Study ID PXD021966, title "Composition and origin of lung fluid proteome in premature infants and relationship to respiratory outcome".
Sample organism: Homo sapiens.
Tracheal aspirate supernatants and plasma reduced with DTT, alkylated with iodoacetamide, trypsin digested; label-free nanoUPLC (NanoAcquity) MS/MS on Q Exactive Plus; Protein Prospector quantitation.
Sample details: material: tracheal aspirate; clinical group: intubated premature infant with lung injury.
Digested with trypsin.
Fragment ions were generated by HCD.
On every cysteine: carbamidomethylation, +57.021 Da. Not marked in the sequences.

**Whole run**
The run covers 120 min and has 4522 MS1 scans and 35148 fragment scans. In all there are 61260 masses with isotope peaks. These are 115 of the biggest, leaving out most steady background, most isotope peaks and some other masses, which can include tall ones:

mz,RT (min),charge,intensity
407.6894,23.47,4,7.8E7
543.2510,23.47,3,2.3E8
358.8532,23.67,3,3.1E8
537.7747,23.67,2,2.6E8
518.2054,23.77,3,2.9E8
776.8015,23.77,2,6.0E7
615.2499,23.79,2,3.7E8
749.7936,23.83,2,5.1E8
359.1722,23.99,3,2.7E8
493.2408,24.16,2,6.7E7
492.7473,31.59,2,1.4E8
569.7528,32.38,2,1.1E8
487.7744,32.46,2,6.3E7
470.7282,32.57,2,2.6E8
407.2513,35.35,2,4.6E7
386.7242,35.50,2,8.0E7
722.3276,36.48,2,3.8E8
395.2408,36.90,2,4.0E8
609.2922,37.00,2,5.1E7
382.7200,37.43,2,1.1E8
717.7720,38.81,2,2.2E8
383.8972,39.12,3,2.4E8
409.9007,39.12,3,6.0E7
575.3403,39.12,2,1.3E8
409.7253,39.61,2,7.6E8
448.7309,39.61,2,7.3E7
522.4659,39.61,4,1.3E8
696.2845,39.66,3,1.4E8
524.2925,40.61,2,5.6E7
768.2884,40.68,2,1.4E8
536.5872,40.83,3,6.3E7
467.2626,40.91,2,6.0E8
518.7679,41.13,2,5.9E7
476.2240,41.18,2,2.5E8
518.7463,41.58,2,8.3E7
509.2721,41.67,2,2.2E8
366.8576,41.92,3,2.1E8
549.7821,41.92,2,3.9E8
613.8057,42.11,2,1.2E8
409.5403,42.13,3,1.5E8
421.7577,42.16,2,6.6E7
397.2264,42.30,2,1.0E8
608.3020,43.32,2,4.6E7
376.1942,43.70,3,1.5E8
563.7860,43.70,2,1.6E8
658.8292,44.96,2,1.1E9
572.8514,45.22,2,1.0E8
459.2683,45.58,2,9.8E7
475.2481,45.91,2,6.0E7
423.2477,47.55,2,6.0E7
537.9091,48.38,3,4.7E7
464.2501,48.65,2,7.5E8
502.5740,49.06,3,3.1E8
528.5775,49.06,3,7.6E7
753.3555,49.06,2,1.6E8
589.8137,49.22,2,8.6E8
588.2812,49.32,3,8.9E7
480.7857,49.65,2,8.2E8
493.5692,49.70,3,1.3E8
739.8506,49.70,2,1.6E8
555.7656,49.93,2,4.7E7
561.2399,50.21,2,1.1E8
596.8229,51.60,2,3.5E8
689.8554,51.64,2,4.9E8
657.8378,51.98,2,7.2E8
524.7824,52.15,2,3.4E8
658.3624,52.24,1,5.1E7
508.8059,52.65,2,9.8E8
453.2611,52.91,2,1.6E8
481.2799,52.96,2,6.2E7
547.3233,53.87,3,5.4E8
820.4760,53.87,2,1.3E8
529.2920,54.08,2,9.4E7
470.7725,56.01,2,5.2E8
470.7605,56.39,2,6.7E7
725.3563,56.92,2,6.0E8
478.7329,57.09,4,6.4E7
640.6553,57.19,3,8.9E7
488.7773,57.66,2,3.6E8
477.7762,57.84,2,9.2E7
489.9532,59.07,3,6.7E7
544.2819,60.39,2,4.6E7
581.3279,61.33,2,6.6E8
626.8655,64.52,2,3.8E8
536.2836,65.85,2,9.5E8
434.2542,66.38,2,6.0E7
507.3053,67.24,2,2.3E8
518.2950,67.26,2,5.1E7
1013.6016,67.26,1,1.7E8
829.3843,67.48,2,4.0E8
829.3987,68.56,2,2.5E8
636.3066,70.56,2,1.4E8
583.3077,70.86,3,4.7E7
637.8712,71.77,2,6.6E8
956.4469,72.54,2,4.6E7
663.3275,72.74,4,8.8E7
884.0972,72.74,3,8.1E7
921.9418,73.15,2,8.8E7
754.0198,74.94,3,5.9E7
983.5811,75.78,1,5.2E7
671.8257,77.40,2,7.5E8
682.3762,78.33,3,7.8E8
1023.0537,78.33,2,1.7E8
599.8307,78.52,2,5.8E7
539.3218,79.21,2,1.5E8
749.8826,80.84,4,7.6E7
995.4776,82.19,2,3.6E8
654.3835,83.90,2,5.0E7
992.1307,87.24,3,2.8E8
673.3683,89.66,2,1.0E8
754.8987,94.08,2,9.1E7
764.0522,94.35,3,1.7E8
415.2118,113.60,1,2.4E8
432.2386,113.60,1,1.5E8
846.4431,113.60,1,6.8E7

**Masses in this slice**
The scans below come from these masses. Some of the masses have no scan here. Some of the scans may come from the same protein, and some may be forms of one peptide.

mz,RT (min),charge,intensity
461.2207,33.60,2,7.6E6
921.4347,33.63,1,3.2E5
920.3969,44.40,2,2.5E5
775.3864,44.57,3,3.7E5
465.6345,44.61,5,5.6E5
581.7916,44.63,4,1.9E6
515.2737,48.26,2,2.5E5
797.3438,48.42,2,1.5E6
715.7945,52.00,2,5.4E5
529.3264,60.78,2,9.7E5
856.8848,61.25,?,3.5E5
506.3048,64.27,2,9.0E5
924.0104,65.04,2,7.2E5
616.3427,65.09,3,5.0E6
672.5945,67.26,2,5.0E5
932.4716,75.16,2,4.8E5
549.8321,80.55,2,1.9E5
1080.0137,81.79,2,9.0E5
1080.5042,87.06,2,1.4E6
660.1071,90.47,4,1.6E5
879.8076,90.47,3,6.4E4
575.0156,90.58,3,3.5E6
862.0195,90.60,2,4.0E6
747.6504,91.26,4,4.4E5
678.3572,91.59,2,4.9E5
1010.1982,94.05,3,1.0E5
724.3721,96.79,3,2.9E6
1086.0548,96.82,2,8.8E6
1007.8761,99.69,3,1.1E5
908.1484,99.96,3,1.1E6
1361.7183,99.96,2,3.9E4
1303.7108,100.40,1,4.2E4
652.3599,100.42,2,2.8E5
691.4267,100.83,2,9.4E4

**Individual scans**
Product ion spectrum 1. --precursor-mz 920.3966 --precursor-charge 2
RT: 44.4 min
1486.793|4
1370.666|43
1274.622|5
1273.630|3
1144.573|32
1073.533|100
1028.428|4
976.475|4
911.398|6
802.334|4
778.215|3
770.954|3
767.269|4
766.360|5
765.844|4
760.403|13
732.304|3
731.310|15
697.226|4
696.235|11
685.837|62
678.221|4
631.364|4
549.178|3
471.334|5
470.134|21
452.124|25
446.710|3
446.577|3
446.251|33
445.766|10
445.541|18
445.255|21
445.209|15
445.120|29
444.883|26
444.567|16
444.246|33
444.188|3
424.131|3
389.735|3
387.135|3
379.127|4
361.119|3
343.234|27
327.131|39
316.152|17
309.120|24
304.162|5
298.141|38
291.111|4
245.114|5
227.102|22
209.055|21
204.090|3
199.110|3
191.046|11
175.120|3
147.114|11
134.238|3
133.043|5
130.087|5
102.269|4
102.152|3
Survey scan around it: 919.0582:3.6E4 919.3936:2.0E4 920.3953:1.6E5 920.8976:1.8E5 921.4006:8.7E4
Labelled peaks:
147.114,y1
343.234,y3
471.334,y4
631.364,y5
760.403,y6
976.475,y8
1073.533,y9
1144.573,y10
1273.630,y11
1370.666,y12
685.837,y12 2+
765.844,y13 2+
209.055,b2
470.134,b4
696.235,b6
767.269,b7
130.087,y1-NH3
191.046,b2-H2O
452.124,b4-H2O
549.178,b5-H2O
678.221,b6-H2O
911.398,parent-H2O 2+
199.110,internal PT
227.102,internal PE
298.141,internal PEA
387.135,internal CPE
731.310,internal PTDECK
133.043,imm C(cam)
Best match: EGTCPEAPTDECKPVK and a sodium ion in place of a proton (+21.982 Da), position not fixed by the fragments
Certainty: probable
Source protein: Serotransferrin (TF, P02787)

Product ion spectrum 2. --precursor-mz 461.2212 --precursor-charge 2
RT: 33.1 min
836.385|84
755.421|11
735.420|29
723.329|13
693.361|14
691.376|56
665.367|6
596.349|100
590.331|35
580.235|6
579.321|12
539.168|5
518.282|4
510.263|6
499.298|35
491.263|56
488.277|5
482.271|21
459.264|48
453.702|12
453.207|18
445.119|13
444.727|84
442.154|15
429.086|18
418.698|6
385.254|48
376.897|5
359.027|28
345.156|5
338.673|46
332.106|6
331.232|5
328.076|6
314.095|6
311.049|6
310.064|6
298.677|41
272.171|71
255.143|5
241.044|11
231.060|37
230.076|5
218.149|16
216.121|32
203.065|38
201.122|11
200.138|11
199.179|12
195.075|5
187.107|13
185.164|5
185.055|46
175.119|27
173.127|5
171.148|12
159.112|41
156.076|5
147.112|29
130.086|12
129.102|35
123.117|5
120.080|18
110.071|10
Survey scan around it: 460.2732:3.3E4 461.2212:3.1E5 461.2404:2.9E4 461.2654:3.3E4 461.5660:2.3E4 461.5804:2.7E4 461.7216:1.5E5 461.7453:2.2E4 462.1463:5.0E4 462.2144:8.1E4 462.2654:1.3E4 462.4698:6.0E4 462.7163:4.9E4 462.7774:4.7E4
Labelled peaks:
147.112,y1
218.149,y2
331.232,y3
491.263,y4
590.331,y5
691.376,y6
231.060,b2
332.106,b3
129.102,y1-H2O
130.086,y1-NH3
200.138,y2-H2O
201.122,y2-NH3
314.095,b3-H2O
203.065,a2
345.156,internal CLA
Best match: DDTVCLAK
Certainty: secure
Source protein: Serotransferrin (TF, P02787)

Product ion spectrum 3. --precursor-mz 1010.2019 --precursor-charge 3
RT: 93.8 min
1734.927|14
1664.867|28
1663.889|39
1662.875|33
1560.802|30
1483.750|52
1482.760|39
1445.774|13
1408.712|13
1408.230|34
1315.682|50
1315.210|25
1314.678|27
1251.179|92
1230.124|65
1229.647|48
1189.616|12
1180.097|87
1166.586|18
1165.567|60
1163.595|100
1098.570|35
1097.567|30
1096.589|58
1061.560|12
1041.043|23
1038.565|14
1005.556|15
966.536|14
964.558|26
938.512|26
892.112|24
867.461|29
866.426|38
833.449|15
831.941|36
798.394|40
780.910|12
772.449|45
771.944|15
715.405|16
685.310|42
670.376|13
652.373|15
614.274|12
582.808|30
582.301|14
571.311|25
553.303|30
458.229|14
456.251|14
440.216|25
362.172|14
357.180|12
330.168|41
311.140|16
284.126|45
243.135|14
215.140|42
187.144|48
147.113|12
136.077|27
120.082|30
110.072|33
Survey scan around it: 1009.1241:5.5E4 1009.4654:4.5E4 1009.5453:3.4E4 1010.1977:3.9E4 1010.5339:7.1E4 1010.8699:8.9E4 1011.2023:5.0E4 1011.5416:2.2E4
Labelled peaks:
147.113,y1
1096.589,y10
1662.875,y15
831.941,y15 2+
867.461,y16 2+
1005.556,y18 2+
1041.043,y19 2+
1098.570,y20 2+
1180.097,y21 2+
1229.647,y22 2+
1314.678,y24 2+
215.140,b2
330.168,b3
458.229,b5
571.311,b6
670.376,b7
833.449,b8
440.216,b5-H2O
553.303,b6-H2O
652.373,b7-H2O
187.144,a2
357.180,internal LDAG
120.082,imm F
136.077,imm Y
1663.889,y15 13C
Best match: TLDAGLVYDAYLAPNNLKPVVAEFYGSK
Certainty: probable
Source protein: Serotransferrin (TF, P02787)

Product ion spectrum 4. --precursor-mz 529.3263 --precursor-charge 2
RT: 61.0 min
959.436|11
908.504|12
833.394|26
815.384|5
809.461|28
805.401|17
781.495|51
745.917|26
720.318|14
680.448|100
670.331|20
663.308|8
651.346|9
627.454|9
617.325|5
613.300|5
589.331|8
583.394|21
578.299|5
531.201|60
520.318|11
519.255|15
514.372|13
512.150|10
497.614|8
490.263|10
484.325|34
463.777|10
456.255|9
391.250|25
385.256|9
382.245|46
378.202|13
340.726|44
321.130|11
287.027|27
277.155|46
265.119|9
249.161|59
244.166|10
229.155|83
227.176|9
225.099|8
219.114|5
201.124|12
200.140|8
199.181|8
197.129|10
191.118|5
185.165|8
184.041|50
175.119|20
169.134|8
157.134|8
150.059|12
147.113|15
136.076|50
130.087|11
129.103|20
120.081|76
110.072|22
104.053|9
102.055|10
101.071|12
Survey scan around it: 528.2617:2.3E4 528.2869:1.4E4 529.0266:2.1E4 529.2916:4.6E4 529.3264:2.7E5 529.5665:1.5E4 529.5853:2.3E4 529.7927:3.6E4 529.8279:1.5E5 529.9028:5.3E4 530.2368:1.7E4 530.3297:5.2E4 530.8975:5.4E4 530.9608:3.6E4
Labelled peaks:
175.119,y1
385.256,y3
484.325,y4
583.394,y5
680.448,y6
340.726,y6 2+
781.495,y7
391.250,y7 2+
277.155,b2
378.202,b3
382.245,y7-H2O 2+
463.777,y8-H2O 2+
249.161,a2
520.318,parent-H2O 2+
169.134,internal PV-CO
197.129,internal PV
265.119,internal YT
136.076,imm Y
Best match: LYTPVVLPR
Certainty: secure
Source protein: Angiotensinogen (AGT, P01019)

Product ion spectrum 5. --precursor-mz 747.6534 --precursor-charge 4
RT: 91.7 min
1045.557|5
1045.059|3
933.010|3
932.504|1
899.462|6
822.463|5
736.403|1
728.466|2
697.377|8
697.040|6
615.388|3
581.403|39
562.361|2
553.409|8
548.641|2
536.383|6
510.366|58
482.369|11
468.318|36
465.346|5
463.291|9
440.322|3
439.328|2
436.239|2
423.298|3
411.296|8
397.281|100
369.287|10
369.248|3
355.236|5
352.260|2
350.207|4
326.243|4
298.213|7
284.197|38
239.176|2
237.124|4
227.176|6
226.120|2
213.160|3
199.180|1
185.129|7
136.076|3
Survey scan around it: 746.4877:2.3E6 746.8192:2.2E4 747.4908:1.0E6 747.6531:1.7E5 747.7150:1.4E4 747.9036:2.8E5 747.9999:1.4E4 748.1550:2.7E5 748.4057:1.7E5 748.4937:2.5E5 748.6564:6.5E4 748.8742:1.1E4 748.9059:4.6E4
Labelled peaks:
822.463,y14 2+
548.641,y14 3+
932.504,y16 2+
1045.059,y18 2+
697.040,y18 3+
736.403,b6
899.462,b7
136.076,imm Y
697.377,y18 3+ 13C
1045.557,y18 2+ 13C
Best match: HKLDELYPQGYPESVIQHLGYLFLK
Certainty: uncertain
Source protein: Mesothelin (MSLN, Q13421), if the peptide is right

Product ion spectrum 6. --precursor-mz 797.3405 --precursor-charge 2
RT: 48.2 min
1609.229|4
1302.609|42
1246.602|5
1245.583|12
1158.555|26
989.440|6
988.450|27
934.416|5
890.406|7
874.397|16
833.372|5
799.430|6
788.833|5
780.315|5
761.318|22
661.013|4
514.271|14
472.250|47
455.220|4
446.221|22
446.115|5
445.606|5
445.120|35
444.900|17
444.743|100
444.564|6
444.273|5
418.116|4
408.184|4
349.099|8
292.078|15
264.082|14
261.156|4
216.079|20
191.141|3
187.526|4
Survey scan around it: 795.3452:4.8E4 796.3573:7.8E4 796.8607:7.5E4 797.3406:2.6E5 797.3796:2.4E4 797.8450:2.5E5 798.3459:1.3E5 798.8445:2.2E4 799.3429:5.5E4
Labelled peaks:
261.156,y2
472.250,y4
761.318,y6
988.450,y8
1158.555,y10
1245.583,y11
1302.609,y12
292.078,b2
349.099,b3
455.220,y4-NH3
418.116,b4-H2O
264.082,a2
788.833,parent-NH3 2+
Best match: CMGSGLNLCEPNNK
Certainty: secure
Source protein: Serotransferrin (TF, P02787)

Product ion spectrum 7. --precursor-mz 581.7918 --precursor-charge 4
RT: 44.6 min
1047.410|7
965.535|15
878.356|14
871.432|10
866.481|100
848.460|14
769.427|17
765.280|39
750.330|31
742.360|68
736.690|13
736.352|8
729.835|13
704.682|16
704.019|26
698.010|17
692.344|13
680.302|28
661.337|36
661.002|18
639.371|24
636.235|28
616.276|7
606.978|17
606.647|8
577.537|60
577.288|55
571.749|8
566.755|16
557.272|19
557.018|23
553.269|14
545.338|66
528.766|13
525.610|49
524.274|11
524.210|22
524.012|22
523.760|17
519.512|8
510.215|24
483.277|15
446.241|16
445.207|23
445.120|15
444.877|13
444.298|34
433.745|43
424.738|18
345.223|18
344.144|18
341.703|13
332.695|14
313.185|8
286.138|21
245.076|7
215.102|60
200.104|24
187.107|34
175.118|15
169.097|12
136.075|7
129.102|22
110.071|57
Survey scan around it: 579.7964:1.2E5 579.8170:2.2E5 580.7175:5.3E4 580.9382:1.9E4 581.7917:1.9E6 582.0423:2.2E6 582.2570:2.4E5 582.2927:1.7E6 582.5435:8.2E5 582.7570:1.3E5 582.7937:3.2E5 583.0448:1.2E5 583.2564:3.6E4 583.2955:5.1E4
Labelled peaks:
175.118,y1
345.223,y3
444.298,y4
545.338,y5
341.703,y6 2+
769.427,y7
866.481,y8
433.745,y8 2+
483.277,y9 2+
639.371,y12 2+
525.610,y14 3+
606.647,y16 3+
661.002,y17 3+
704.019,y18 3+
742.360,y19 3+
557.018,y19 4+
215.102,b2
344.144,b3
750.330,b6
1047.410,b8
524.210,b8 2+
616.276,b10 2+
680.302,b11 2+
729.835,b12 2+
332.695,y6-H2O 2+
848.460,y8-H2O
424.738,y8-H2O 2+
571.749,b9-H2O 2+
187.107,a2
577.288,parent-H2O 4+
577.537,parent-NH3 4+
200.104,internal AQ
245.076,internal DE
313.185,internal LAQ
110.071,imm H
136.075,imm Y
557.272,y19 4+ 13C
661.337,y17 3+ 13C
Best match: VDEYKDCHLAQVPSHTVVAR
Certainty: secure
Source protein: Serotransferrin (TF, P02787)

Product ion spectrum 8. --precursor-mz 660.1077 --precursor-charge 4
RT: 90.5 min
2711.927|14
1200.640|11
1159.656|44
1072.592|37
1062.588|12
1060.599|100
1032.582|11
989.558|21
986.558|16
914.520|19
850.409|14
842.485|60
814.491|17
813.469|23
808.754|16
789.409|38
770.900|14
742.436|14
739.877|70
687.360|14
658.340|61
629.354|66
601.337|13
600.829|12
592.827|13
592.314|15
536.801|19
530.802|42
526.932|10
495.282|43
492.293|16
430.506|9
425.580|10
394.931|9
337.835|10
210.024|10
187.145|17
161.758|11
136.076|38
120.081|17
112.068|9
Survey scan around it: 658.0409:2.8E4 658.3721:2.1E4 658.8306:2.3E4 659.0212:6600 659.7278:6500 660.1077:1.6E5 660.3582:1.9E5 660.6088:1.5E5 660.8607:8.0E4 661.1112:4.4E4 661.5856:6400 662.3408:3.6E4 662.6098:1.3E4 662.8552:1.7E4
Labelled peaks:
492.293,y4
629.354,y5
742.436,y6
813.469,y7
914.520,y8
1072.592,y10
536.801,y10 2+
1200.640,y11
600.829,y11 2+
658.340,y12 2+
739.877,y13 2+
789.409,y14 2+
842.485,b7
989.558,b8
495.282,b8 2+
1060.599,b9
530.802,b9 2+
1159.656,b10
592.314,y11-NH3 2+
187.145,a2
814.491,a7
120.081,imm F
136.076,imm Y
Best match: TLNRPFLFAVYDQSATALHFLGR
Certainty: secure
Source protein: Angiotensinogen (AGT, P01019)

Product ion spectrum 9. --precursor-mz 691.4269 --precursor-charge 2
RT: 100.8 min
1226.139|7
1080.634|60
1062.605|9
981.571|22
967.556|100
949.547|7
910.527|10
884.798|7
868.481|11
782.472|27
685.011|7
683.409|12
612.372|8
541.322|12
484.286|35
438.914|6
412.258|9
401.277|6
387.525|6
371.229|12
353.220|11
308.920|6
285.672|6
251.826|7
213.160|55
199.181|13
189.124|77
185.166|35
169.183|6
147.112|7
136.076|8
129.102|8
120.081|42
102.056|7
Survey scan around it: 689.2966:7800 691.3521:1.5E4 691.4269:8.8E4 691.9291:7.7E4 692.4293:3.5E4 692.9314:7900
Labelled peaks:
189.124,y2
213.160,b2
371.229,b4
612.372,b6
683.409,b7
782.472,b8
910.527,b9
967.556,b10
1080.634,b11
353.220,b4-H2O
949.547,b10-H2O
185.166,a2
412.258,internal LQAV
Best match: VLSALQAVQGLLVA
Certainty: secure
Source protein: Angiotensinogen (AGT, P01019)

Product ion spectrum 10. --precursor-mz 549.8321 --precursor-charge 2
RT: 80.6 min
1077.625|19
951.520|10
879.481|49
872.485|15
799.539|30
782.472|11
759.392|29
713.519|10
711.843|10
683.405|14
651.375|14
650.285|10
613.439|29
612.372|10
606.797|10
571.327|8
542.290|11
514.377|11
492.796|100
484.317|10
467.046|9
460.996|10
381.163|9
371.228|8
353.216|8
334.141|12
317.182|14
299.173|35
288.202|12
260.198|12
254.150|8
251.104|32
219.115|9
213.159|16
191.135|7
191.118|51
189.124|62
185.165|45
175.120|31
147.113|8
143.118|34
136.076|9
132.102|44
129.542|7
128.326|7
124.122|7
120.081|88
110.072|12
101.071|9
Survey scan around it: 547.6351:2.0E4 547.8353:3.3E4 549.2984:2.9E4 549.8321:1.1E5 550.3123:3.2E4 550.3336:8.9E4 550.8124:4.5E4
Compared with scan 9, the neutral mass is about 283.19 Da lighter. Shared peaks include scan 9's b2, b4, b6, b7 and b8.
Labelled peaks:
132.102,y1
189.124,y2
317.182,y3
213.159,b2
371.228,b4
484.317,b5
612.372,b6
683.405,b7
782.472,b8
299.173,y3-H2O
353.216,b4-H2O
185.165,a2
101.071,imm Q
Best match: VLSALQAVQGL
Certainty: secure
Source protein: Angiotensinogen (AGT, P01019)

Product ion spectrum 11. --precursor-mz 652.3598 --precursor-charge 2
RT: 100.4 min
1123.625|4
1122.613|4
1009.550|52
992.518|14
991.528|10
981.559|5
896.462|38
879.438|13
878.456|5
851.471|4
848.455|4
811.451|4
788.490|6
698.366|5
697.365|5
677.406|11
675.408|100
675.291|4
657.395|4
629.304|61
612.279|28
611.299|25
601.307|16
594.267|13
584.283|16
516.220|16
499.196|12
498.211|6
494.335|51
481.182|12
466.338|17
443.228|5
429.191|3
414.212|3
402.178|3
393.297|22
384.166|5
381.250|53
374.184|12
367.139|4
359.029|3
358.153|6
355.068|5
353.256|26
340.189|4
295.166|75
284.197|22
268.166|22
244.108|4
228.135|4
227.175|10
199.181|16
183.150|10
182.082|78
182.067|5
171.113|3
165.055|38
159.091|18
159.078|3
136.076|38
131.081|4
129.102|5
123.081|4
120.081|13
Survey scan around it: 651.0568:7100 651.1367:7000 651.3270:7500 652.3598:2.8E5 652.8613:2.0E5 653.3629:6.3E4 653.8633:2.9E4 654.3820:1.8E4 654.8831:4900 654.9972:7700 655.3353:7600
Labelled peaks:
182.082,y1
295.166,y2
675.408,y6
788.490,y7
159.078,b2
402.178,b4
516.220,b5
629.304,b6
896.462,b9
1009.550,b10
384.166,b4-H2O
498.211,b5-H2O
499.196,b5-NH3
611.299,b6-H2O
612.279,b6-NH3
878.456,b9-H2O
879.438,b9-NH3
991.528,b10-H2O
992.518,b10-NH3
131.081,a2
374.184,a4
601.307,a6
981.559,a10
171.113,internal IG
199.181,internal LL-CO
227.175,internal LL
228.135,internal NI
244.108,internal GW
268.166,internal PIG
284.197,internal IGL
358.153,internal GWN
381.250,internal IPIG
414.212,internal WNI
429.191,internal AGWN
494.335,internal PIGLL
136.076,imm Y
159.091,imm W
Best match: SAGWNIPIGLLY
Certainty: secure
Source protein: Serotransferrin (TF, P02787)

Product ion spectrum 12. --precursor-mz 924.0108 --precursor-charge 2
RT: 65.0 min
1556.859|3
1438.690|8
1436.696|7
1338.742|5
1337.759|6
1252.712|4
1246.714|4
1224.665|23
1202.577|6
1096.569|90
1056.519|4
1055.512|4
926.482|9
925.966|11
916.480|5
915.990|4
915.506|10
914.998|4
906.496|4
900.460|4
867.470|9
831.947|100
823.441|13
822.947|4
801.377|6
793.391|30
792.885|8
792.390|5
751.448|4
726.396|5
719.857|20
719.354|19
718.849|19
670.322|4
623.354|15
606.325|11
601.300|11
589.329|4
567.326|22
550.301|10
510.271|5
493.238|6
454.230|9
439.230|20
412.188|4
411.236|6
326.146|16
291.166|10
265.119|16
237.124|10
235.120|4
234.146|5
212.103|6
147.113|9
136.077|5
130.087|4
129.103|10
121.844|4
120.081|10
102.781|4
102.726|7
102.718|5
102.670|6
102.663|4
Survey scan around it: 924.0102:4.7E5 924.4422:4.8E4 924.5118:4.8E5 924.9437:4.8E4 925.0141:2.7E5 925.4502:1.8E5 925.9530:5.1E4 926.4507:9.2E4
Against scan 3, this peptide measures about 1181.58 Da lighter. The peaks in common include that scan's y1, y10, y15 2+ and y16 2+.
Labelled peaks:
147.113,y1
234.146,y2
291.166,y3
454.230,y4
601.300,y5
801.377,y7
900.460,y8
1096.569,y10
1224.665,y11
1337.759,y12
726.396,y13 2+
831.947,y15 2+
867.470,y16 2+
510.271,b5
623.354,b6
751.448,b7
1246.714,b12
1556.859,b14
129.103,y1-H2O
130.087,y1-NH3
822.947,y15-H2O 2+
823.441,y15-NH3 2+
493.238,b5-NH3
606.325,b6-NH3
914.998,parent-H2O 2+
915.506,parent-NH3 2+
212.103,internal PN
326.146,internal PNN
439.230,internal PNNL
567.326,internal PNNLK
120.081,imm F
136.077,imm Y
Best match: LAPNNLKPVVAEFYGSK
Certainty: secure
Source protein: Serotransferrin (TF, P02787)

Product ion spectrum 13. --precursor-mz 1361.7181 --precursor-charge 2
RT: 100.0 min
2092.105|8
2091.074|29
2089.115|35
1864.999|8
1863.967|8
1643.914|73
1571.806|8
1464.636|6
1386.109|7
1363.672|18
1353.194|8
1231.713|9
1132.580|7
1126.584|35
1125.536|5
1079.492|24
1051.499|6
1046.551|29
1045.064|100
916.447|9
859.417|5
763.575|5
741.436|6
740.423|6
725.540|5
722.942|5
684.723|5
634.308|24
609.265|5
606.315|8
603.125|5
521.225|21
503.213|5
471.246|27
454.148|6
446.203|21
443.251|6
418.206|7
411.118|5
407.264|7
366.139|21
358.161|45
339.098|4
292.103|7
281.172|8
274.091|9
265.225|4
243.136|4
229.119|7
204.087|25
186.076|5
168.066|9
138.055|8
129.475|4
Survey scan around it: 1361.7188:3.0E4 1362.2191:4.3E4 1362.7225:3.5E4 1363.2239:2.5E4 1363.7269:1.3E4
Labelled peaks:
407.264,y3
740.423,y6
1231.713,y10
1643.914,y14
1863.967,y16
2089.115,y18
1045.064,y18 2+
1126.584,y19 2+
229.119,b2
358.161,b3
471.246,b4
634.308,b5
859.417,b7
916.447,b8
1079.492,b9
443.251,a4
606.315,a5
1353.194,parent-NH3 2+
243.136,internal EL
446.203,internal YPQG
521.225,internal DELY
Best match: LDELYPQGYPESVIQHLGYLFLK
Certainty: probable
Source protein: Mesothelin (MSLN, Q13421)

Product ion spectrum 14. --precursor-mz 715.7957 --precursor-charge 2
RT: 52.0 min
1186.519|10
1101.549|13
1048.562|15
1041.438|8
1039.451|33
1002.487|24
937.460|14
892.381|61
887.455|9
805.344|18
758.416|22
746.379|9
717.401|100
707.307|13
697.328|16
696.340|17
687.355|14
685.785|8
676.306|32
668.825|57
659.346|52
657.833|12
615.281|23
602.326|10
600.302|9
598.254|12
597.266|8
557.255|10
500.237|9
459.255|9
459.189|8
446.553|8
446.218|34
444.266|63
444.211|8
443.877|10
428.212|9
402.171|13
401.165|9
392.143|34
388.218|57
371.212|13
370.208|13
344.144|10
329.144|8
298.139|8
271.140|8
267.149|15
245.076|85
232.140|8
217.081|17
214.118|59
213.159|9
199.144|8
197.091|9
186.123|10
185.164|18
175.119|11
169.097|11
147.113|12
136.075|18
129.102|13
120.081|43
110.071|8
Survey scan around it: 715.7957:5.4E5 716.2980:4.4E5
Labelled peaks:
147.113,y1
388.218,y4
459.255,y5
676.306,y7
805.344,y8
892.381,y9
1039.451,y10
1186.519,y11
245.076,b2
392.143,b3
129.102,y1-H2O
370.208,y4-H2O
217.081,a2
120.081,imm F
Best match: DEFFSEGCAPGSK
Certainty: secure
Source protein: Serotransferrin (TF, P02787)

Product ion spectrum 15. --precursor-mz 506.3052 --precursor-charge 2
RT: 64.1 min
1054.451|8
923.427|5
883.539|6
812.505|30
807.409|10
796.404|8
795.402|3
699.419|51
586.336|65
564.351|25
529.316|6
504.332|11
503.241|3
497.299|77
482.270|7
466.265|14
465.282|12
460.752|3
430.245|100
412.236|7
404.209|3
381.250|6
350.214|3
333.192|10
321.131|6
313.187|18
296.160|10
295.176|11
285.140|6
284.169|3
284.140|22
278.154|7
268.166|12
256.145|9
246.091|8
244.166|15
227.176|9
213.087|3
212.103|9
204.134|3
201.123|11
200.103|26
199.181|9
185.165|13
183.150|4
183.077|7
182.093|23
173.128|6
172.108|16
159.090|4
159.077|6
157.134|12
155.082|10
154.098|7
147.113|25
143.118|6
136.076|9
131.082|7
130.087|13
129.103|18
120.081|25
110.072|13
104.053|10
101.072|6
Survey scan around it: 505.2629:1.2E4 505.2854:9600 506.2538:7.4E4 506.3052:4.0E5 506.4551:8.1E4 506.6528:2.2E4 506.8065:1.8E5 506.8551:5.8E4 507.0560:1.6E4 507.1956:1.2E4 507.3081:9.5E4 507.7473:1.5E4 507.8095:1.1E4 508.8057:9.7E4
Labelled peaks:
147.113,y1
333.192,y2
430.245,y3
529.316,y4
586.336,y5
699.419,y6
350.214,y6 2+
812.505,y7
883.539,y8
200.103,b2
313.187,b3
129.103,y1-H2O
130.087,y1-NH3
412.236,y3-H2O
182.093,b2-H2O
183.077,b2-NH3
295.176,b3-H2O
296.160,b3-NH3
465.282,b5-H2O
466.265,b5-NH3
564.351,b6-H2O
101.072,a1
172.108,a2
497.299,parent-H2O 2+
199.181,internal IL-CO
227.176,internal IL
256.145,internal PW-CO
284.140,internal PW
159.090,imm W
Best match: QAILGVPWK
Certainty: secure
Source protein: Angiotensinogen (AGT, P01019)

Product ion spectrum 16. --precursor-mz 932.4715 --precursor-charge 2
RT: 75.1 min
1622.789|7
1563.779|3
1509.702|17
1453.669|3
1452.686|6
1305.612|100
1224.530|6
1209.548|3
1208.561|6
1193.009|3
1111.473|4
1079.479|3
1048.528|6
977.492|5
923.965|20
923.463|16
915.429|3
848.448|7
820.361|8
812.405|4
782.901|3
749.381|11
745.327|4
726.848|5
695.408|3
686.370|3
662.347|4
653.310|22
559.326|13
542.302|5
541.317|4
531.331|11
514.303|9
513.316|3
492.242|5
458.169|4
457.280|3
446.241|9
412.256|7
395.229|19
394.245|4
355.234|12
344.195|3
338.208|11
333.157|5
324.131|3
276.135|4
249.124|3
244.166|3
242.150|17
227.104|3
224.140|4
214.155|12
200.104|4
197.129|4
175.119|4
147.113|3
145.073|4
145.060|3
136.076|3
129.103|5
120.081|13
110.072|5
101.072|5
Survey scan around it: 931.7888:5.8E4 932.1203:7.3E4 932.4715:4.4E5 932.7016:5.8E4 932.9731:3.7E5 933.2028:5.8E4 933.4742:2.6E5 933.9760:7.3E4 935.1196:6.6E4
Labelled peaks:
175.119,y1
492.242,y4
662.347,y6
749.381,y7
848.448,y8
977.492,y9
1048.528,y10
1208.561,y11
1305.612,y12
653.310,y12 2+
1452.686,y13
726.848,y13 2+
1509.702,y14
1622.789,y15
242.150,b2
355.234,b3
412.256,b4
559.326,b5
224.140,b2-H2O
338.208,b3-NH3
394.245,b4-H2O
395.229,b4-NH3
541.317,b5-H2O
542.302,b5-NH3
101.072,a1
214.155,a2
531.331,a5
923.463,parent-H2O 2+
145.060,internal SG
458.169,internal PCAE
120.081,imm F
923.965,parent-H2O 2+ 13C
Best match: QLLGFPCAEVSGLSTER
Certainty: secure
Source protein: Mesothelin (MSLN, Q13421)

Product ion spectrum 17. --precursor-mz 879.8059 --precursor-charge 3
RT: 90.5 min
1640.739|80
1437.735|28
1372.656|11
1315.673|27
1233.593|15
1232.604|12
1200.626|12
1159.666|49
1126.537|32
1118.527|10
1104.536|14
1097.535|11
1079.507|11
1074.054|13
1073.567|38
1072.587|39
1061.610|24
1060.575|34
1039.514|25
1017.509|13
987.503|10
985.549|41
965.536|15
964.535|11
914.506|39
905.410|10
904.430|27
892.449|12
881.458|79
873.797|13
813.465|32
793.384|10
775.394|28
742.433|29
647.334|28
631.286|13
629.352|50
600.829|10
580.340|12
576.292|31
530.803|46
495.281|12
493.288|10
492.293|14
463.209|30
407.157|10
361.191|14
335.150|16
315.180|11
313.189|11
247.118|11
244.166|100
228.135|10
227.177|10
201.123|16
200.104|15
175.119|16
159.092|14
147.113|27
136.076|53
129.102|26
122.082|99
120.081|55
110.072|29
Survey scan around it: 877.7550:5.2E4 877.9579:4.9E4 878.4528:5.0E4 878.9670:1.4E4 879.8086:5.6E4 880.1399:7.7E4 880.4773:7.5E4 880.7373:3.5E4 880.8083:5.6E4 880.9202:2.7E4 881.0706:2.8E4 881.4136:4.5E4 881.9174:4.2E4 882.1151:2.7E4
The same neutral mass as scan 8, in a different charge state and at about the same time. The peaks in common include scan 8's y4, y5, y6, y7, y8, y10, y11 and y11 2+.
Labelled peaks:
175.119,y1
492.293,y4
629.352,y5
315.180,y5 2+
742.433,y6
813.465,y7
914.506,y8
985.549,y9
493.288,y9 2+
1072.587,y10
1200.626,y11
600.829,y11 2+
1315.673,y12
495.281,b8 2+
1060.575,b9
530.803,b9 2+
1159.666,b10
580.340,b10 2+
1437.735,b12
1073.567,b19 2+
873.797,parent-H2O 3+
228.135,internal LN
407.157,internal YDQ
110.072,imm H
120.081,imm F
136.076,imm Y
Best match: TLNRPFLFAVYDQSATALHFLGR
Certainty: secure
Source protein: Angiotensinogen (AGT, P01019)

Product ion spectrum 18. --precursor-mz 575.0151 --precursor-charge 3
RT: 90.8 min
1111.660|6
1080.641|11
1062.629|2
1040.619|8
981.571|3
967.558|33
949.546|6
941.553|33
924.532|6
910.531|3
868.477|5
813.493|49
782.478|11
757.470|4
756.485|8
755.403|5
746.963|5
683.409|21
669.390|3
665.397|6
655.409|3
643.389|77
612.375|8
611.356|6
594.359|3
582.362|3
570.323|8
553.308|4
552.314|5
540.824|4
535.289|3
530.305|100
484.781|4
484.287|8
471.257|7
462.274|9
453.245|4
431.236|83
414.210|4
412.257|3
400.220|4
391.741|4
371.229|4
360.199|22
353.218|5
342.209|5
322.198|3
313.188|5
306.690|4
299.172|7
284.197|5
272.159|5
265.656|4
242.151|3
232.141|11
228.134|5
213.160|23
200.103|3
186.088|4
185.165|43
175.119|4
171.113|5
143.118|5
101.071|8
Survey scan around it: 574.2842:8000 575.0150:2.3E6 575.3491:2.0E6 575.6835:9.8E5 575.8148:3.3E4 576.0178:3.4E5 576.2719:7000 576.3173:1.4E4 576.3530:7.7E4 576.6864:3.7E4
Against scan 9, the neutral mass is about 341.18 Da heavier. Recurring here: scan 9's b2, b4, b6, b7, b8, b9, b10 and b11. Shifted by that mass: that scan's y2 to 530.305 (y5 here).
Labelled peaks:
175.119,y1
232.141,y2
360.199,y3
431.236,y4
530.305,y5
265.656,y5 2+
643.389,y6
322.198,y6 2+
813.493,y8
941.553,y9
1040.619,y10
1111.660,y11
213.160,b2
371.229,b4
612.375,b6
683.409,b7
782.478,b8
910.531,b9
967.558,b10
1080.641,b11
414.210,y4-NH3
924.532,y9-NH3
353.218,b4-H2O
594.359,b6-H2O
665.397,b7-H2O
949.546,b10-H2O
1062.629,b11-H2O
185.165,a2
143.118,internal AV-CO
171.113,internal AV
186.088,internal QG
200.103,internal QA
228.134,internal VQ
242.151,internal LQ
272.159,internal LSA
284.197,internal GLL
299.172,internal QAV
313.188,internal ALQ
400.220,internal SALQ
412.257,internal LQAV
101.071,imm Q
Best match: VLSALQAVQGLLVAQGR
Certainty: secure
Source protein: Angiotensinogen (AGT, P01019)

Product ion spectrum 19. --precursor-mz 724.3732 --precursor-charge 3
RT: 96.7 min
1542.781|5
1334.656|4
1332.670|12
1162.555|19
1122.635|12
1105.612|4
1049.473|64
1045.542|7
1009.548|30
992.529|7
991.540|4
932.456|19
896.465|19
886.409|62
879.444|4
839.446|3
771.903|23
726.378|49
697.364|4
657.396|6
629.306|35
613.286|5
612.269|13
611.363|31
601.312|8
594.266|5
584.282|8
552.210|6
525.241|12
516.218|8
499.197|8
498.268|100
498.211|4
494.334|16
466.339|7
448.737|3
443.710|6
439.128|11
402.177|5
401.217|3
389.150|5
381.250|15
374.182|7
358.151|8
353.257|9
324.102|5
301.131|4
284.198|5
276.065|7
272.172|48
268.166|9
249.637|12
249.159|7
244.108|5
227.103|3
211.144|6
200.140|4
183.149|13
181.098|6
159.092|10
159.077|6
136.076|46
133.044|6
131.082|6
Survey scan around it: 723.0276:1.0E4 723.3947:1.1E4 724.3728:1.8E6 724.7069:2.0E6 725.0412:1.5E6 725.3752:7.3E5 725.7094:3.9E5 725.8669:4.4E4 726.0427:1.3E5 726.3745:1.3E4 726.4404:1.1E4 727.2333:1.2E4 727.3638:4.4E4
Relative to scan 11, this peptide measures about 867.39 Da heavier. The peaks in common include scan 11's b2, b4, b5, b6, b9 and b10. Moved by the same mass: that scan's y1 to 1049.473 (y8 here), y2 to 1162.555 (y9 here).
Labelled peaks:
272.172,y2
401.217,y3
498.268,y4
249.637,y4 2+
726.378,y6
886.409,y7
443.710,y7 2+
1049.473,y8
525.241,y8 2+
1162.555,y9
1332.670,y11
771.903,y13 2+
159.077,b2
402.177,b4
516.218,b5
629.306,b6
839.446,b8
896.465,b9
1009.548,b10
1122.635,b11
498.211,b5-H2O
499.197,b5-NH3
879.444,b9-NH3
991.540,b10-H2O
992.529,b10-NH3
1105.612,b11-NH3
131.082,a2
374.182,a4
601.312,a6
183.149,internal IP-CO
211.144,internal IP
227.103,internal PE
244.108,internal GW
268.166,internal PIG
276.065,internal CD
284.198,internal IGL
301.131,internal WN
324.102,internal YC
358.151,internal GWN
381.250,internal IPIG
389.150,internal CDL
439.128,internal YCD
494.334,internal PIGLL
552.210,internal LYCD
657.396,internal PIGLLY
133.044,imm C(cam)
136.076,imm Y
159.092,imm W
Best match: SAGWNIPIGLLYCDLPEPR
Certainty: secure
Source protein: Serotransferrin (TF, P02787)

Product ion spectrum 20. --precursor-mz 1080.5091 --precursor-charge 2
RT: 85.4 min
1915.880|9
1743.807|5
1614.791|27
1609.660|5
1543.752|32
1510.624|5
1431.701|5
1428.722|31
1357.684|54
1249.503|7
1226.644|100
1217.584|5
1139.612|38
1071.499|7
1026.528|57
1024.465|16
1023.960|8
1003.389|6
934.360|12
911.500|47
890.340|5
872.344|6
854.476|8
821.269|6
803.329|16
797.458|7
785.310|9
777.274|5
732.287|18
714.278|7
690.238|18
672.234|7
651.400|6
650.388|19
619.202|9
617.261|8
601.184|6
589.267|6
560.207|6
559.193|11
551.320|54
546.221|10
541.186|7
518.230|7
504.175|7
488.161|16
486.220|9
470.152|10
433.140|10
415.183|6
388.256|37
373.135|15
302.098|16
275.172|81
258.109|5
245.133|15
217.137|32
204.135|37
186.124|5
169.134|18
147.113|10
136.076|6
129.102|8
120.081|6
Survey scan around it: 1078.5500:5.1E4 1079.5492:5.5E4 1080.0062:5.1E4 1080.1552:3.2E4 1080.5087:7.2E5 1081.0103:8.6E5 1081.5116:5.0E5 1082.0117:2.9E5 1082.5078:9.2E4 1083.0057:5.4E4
Labelled peaks:
147.113,y1
204.135,y2
275.172,y3
388.256,y4
551.320,y5
650.388,y6
797.458,y7
854.476,y8
911.500,y9
1026.528,y10
1139.612,y11
1226.644,y12
1357.684,y13
1428.722,y14
1543.752,y15
1614.791,y16
1915.880,y19
1023.960,y20 2+
245.133,b2
546.221,b5
617.261,b6
732.287,b7
803.329,b8
934.360,b9
1249.503,b12
1510.624,b15
129.102,y1-H2O
186.124,y2-H2O
714.278,b7-H2O
785.310,b8-H2O
1003.389,b10-H2O
217.137,a2
518.230,a5
589.267,a6
1071.499,parent-H2O 2+
258.109,internal GEA
302.098,internal N[Deamidated]GE
373.135,internal N[Deamidated]GEA
433.140,internal MN[Deamidated]GE
120.081,imm F
136.076,imm Y
1024.465,y20 2+ 13C
Best match: IMN[Deamidated]GEADAMSLDGGFVYIAGK
Certainty: probable
Source protein: Serotransferrin (TF, P02787)

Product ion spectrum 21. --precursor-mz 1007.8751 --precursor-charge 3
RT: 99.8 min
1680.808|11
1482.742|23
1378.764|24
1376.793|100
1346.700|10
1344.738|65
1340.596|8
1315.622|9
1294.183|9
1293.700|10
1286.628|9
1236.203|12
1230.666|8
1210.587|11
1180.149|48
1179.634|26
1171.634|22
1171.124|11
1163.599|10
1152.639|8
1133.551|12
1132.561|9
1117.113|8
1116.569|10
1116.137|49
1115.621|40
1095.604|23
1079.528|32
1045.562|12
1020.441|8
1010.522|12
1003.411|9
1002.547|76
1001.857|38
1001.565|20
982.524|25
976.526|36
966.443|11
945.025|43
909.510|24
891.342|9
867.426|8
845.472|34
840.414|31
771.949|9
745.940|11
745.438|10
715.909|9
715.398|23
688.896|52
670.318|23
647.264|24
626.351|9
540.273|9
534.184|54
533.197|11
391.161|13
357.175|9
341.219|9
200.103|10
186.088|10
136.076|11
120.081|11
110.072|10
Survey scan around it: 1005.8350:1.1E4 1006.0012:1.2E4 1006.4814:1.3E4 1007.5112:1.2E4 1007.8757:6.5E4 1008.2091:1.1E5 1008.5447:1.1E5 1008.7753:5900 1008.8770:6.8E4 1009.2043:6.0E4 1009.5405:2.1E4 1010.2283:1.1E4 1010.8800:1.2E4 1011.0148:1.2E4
Labelled peaks:
845.472,y7
982.524,y8
1095.604,y9
1376.793,y12
688.896,y12 2+
745.438,y13 2+
909.510,y16 2+
945.025,y17 2+
1001.565,y18 2+
1115.621,y20 2+
1179.634,y21 2+
1236.203,y22 2+
1293.700,y23 2+
186.088,b2
1133.551,b10
1171.124,y21-NH3 2+
533.197,b5-H2O
534.184,b5-NH3
647.264,b6-NH3
1315.622,b12-NH3
1001.857,parent-H2O 3+
200.103,internal AQ
341.219,internal LNL
357.175,internal DLQ
110.072,imm H
136.076,imm Y
745.940,y13 2+ 13C
1171.634,y21-NH3 2+ 13C
Best match: QGSYDLQDLLAQAELPAILHTELNLQK
Certainty: secure
Source protein: Angiotensinogen (AGT, P01019)

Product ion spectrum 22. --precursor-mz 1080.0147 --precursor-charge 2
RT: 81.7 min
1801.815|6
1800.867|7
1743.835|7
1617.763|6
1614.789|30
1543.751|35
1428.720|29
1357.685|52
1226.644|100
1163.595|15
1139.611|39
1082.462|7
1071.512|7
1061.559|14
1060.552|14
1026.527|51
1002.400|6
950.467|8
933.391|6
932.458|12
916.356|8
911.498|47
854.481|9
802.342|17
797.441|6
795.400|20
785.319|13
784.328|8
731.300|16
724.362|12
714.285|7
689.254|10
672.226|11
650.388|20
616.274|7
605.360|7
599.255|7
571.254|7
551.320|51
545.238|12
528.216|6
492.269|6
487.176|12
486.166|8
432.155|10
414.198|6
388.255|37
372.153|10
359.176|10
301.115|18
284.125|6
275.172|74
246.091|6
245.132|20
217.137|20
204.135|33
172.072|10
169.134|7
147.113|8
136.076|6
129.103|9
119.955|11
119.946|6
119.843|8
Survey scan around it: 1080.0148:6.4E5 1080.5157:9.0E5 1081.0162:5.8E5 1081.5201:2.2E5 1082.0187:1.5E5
Compared with scan 20, the neutral mass is about 0.99 Da lighter. The peaks in common include that scan's y9, y10, y11, y12, y13, y14, y15 and y16. Shifted by that mass: that scan's b5 to 545.238, b6 to 616.274, b7 to 731.300, b8 to 802.342.
Labelled peaks:
147.113,y1
204.135,y2
275.172,y3
388.255,y4
551.320,y5
650.388,y6
854.481,y8
911.498,y9
1026.527,y10
1139.611,y11
1226.644,y12
1357.685,y13
1428.720,y14
1543.751,y15
1614.789,y16
1743.835,y17
245.132,b2
359.176,b3
545.238,b5
616.274,b6
731.300,b7
802.342,b8
129.103,y1-H2O
528.216,b5-NH3
599.255,b6-NH3
784.328,b8-H2O
785.319,b8-NH3
916.356,b9-NH3
1002.400,b10-H2O
217.137,a2
172.072,internal NG
246.091,internal MN
301.115,internal NGE
372.153,internal NGEA
432.155,internal MNGE
136.076,imm Y
Best match: IMNGEADAMSLDGGFVYIAGK
Certainty: secure
Source protein: Serotransferrin (TF, P02787)

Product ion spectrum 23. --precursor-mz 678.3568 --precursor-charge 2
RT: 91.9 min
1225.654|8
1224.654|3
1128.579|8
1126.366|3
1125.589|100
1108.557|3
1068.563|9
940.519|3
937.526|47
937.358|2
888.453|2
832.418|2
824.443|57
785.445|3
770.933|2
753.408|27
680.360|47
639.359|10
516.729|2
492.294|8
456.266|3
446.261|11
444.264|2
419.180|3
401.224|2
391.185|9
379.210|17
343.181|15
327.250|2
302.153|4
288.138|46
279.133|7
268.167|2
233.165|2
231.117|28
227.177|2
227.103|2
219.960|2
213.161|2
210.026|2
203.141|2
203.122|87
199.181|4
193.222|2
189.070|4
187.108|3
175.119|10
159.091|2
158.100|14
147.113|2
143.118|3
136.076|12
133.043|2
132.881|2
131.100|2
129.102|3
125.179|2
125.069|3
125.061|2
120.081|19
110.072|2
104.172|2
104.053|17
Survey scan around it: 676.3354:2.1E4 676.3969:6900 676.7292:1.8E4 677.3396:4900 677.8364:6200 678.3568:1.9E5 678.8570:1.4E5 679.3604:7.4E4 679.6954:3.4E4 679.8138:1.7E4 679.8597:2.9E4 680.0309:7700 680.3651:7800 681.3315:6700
Labelled peaks:
175.119,y1
379.210,y3
492.294,y4
639.359,y5
753.408,y6
824.443,y7
937.526,y8
1068.563,y9
1125.589,y10
1224.654,y11
231.117,b2
288.138,b3
419.180,b4
1108.557,y10-NH3
203.122,a2
391.185,a4
189.070,internal GM
302.153,internal GML
401.224,internal VGML
104.053,imm M
120.081,imm F
Best match: MVGMLANFLGFR
Certainty: secure
Source protein: Angiotensinogen (AGT, P01019)

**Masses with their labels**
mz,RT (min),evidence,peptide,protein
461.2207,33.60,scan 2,DDTVCLAK,TF
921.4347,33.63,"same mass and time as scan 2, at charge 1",DDTVCLAK,TF
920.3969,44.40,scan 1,EGTCPEAPTDECKPVK with a sodium ion in place of a proton (+21.982 Da) (unlocalised),TF
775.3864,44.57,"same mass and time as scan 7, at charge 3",VDEYKDCHLAQVPSHTVVAR,TF
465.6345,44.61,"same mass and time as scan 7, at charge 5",VDEYKDCHLAQVPSHTVVAR,TF
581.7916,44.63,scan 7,VDEYKDCHLAQVPSHTVVAR,TF
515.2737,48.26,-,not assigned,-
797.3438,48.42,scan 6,CMGSGLNLCEPNNK,TF
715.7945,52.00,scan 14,DEFFSEGCAPGSK,TF
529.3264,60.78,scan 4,LYTPVVLPR,AGT
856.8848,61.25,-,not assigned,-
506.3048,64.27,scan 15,QAILGVPWK,AGT
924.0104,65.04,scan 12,LAPNNLKPVVAEFYGSK,TF
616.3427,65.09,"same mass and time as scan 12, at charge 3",LAPNNLKPVVAEFYGSK,TF
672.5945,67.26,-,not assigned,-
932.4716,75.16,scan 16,QLLGFPCAEVSGLSTER,MSLN
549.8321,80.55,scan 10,VLSALQAVQGL,AGT
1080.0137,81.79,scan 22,IMNGEADAMSLDGGFVYIAGK,TF
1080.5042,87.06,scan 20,IMN[Deamidated]GEADAMSLDGGFVYIAGK,TF
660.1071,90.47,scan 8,TLNRPFLFAVYDQSATALHFLGR,AGT
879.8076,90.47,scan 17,TLNRPFLFAVYDQSATALHFLGR,AGT
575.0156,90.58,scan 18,VLSALQAVQGLLVAQGR,AGT
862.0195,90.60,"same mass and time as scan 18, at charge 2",VLSALQAVQGLLVAQGR,AGT
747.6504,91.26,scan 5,HKLDELYPQGYPESVIQHLGYLFLK (uncertain),"MSLN, if the peptide is right"
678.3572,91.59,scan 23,MVGMLANFLGFR,AGT
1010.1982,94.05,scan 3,TLDAGLVYDAYLAPNNLKPVVAEFYGSK,TF
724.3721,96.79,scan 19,SAGWNIPIGLLYCDLPEPR,TF
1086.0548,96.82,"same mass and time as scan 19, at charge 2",SAGWNIPIGLLYCDLPEPR,TF
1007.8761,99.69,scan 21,QGSYDLQDLLAQAELPAILHTELNLQK,AGT
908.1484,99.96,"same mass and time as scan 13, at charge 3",LDELYPQGYPESVIQHLGYLFLK,MSLN
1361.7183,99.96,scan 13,LDELYPQGYPESVIQHLGYLFLK,MSLN
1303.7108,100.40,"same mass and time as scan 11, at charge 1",SAGWNIPIGLLY,TF
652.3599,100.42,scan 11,SAGWNIPIGLLY,TF
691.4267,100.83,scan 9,VLSALQAVQGLLVA,AGT

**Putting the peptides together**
- Scans 1, 2, 3, 6, 7, 11, 12, 14, 19, 20 and 22: 10 peptides of Serotransferrin (TF, P02787). These scans cover residues 80-107, 144-162, 254-273, 347-362, 400-420, 496-508, 517-530 and 652-659 of its 698 residues.
- Scans 4, 8, 9, 10, 15, 17, 18, 21 and 23: 8 peptides of Angiotensinogen (AGT, P01019). These scans cover residues 96-107, 150-158, 171-187, 220-228, 378-404 and 446-468 of its 476 residues.
- Scans 13 and 16: 2 peptides of Mesothelin (MSLN, Q13421). These scans cover residues 65-81 and 356-378 of its 630 residues. Scan 5 may belong here too.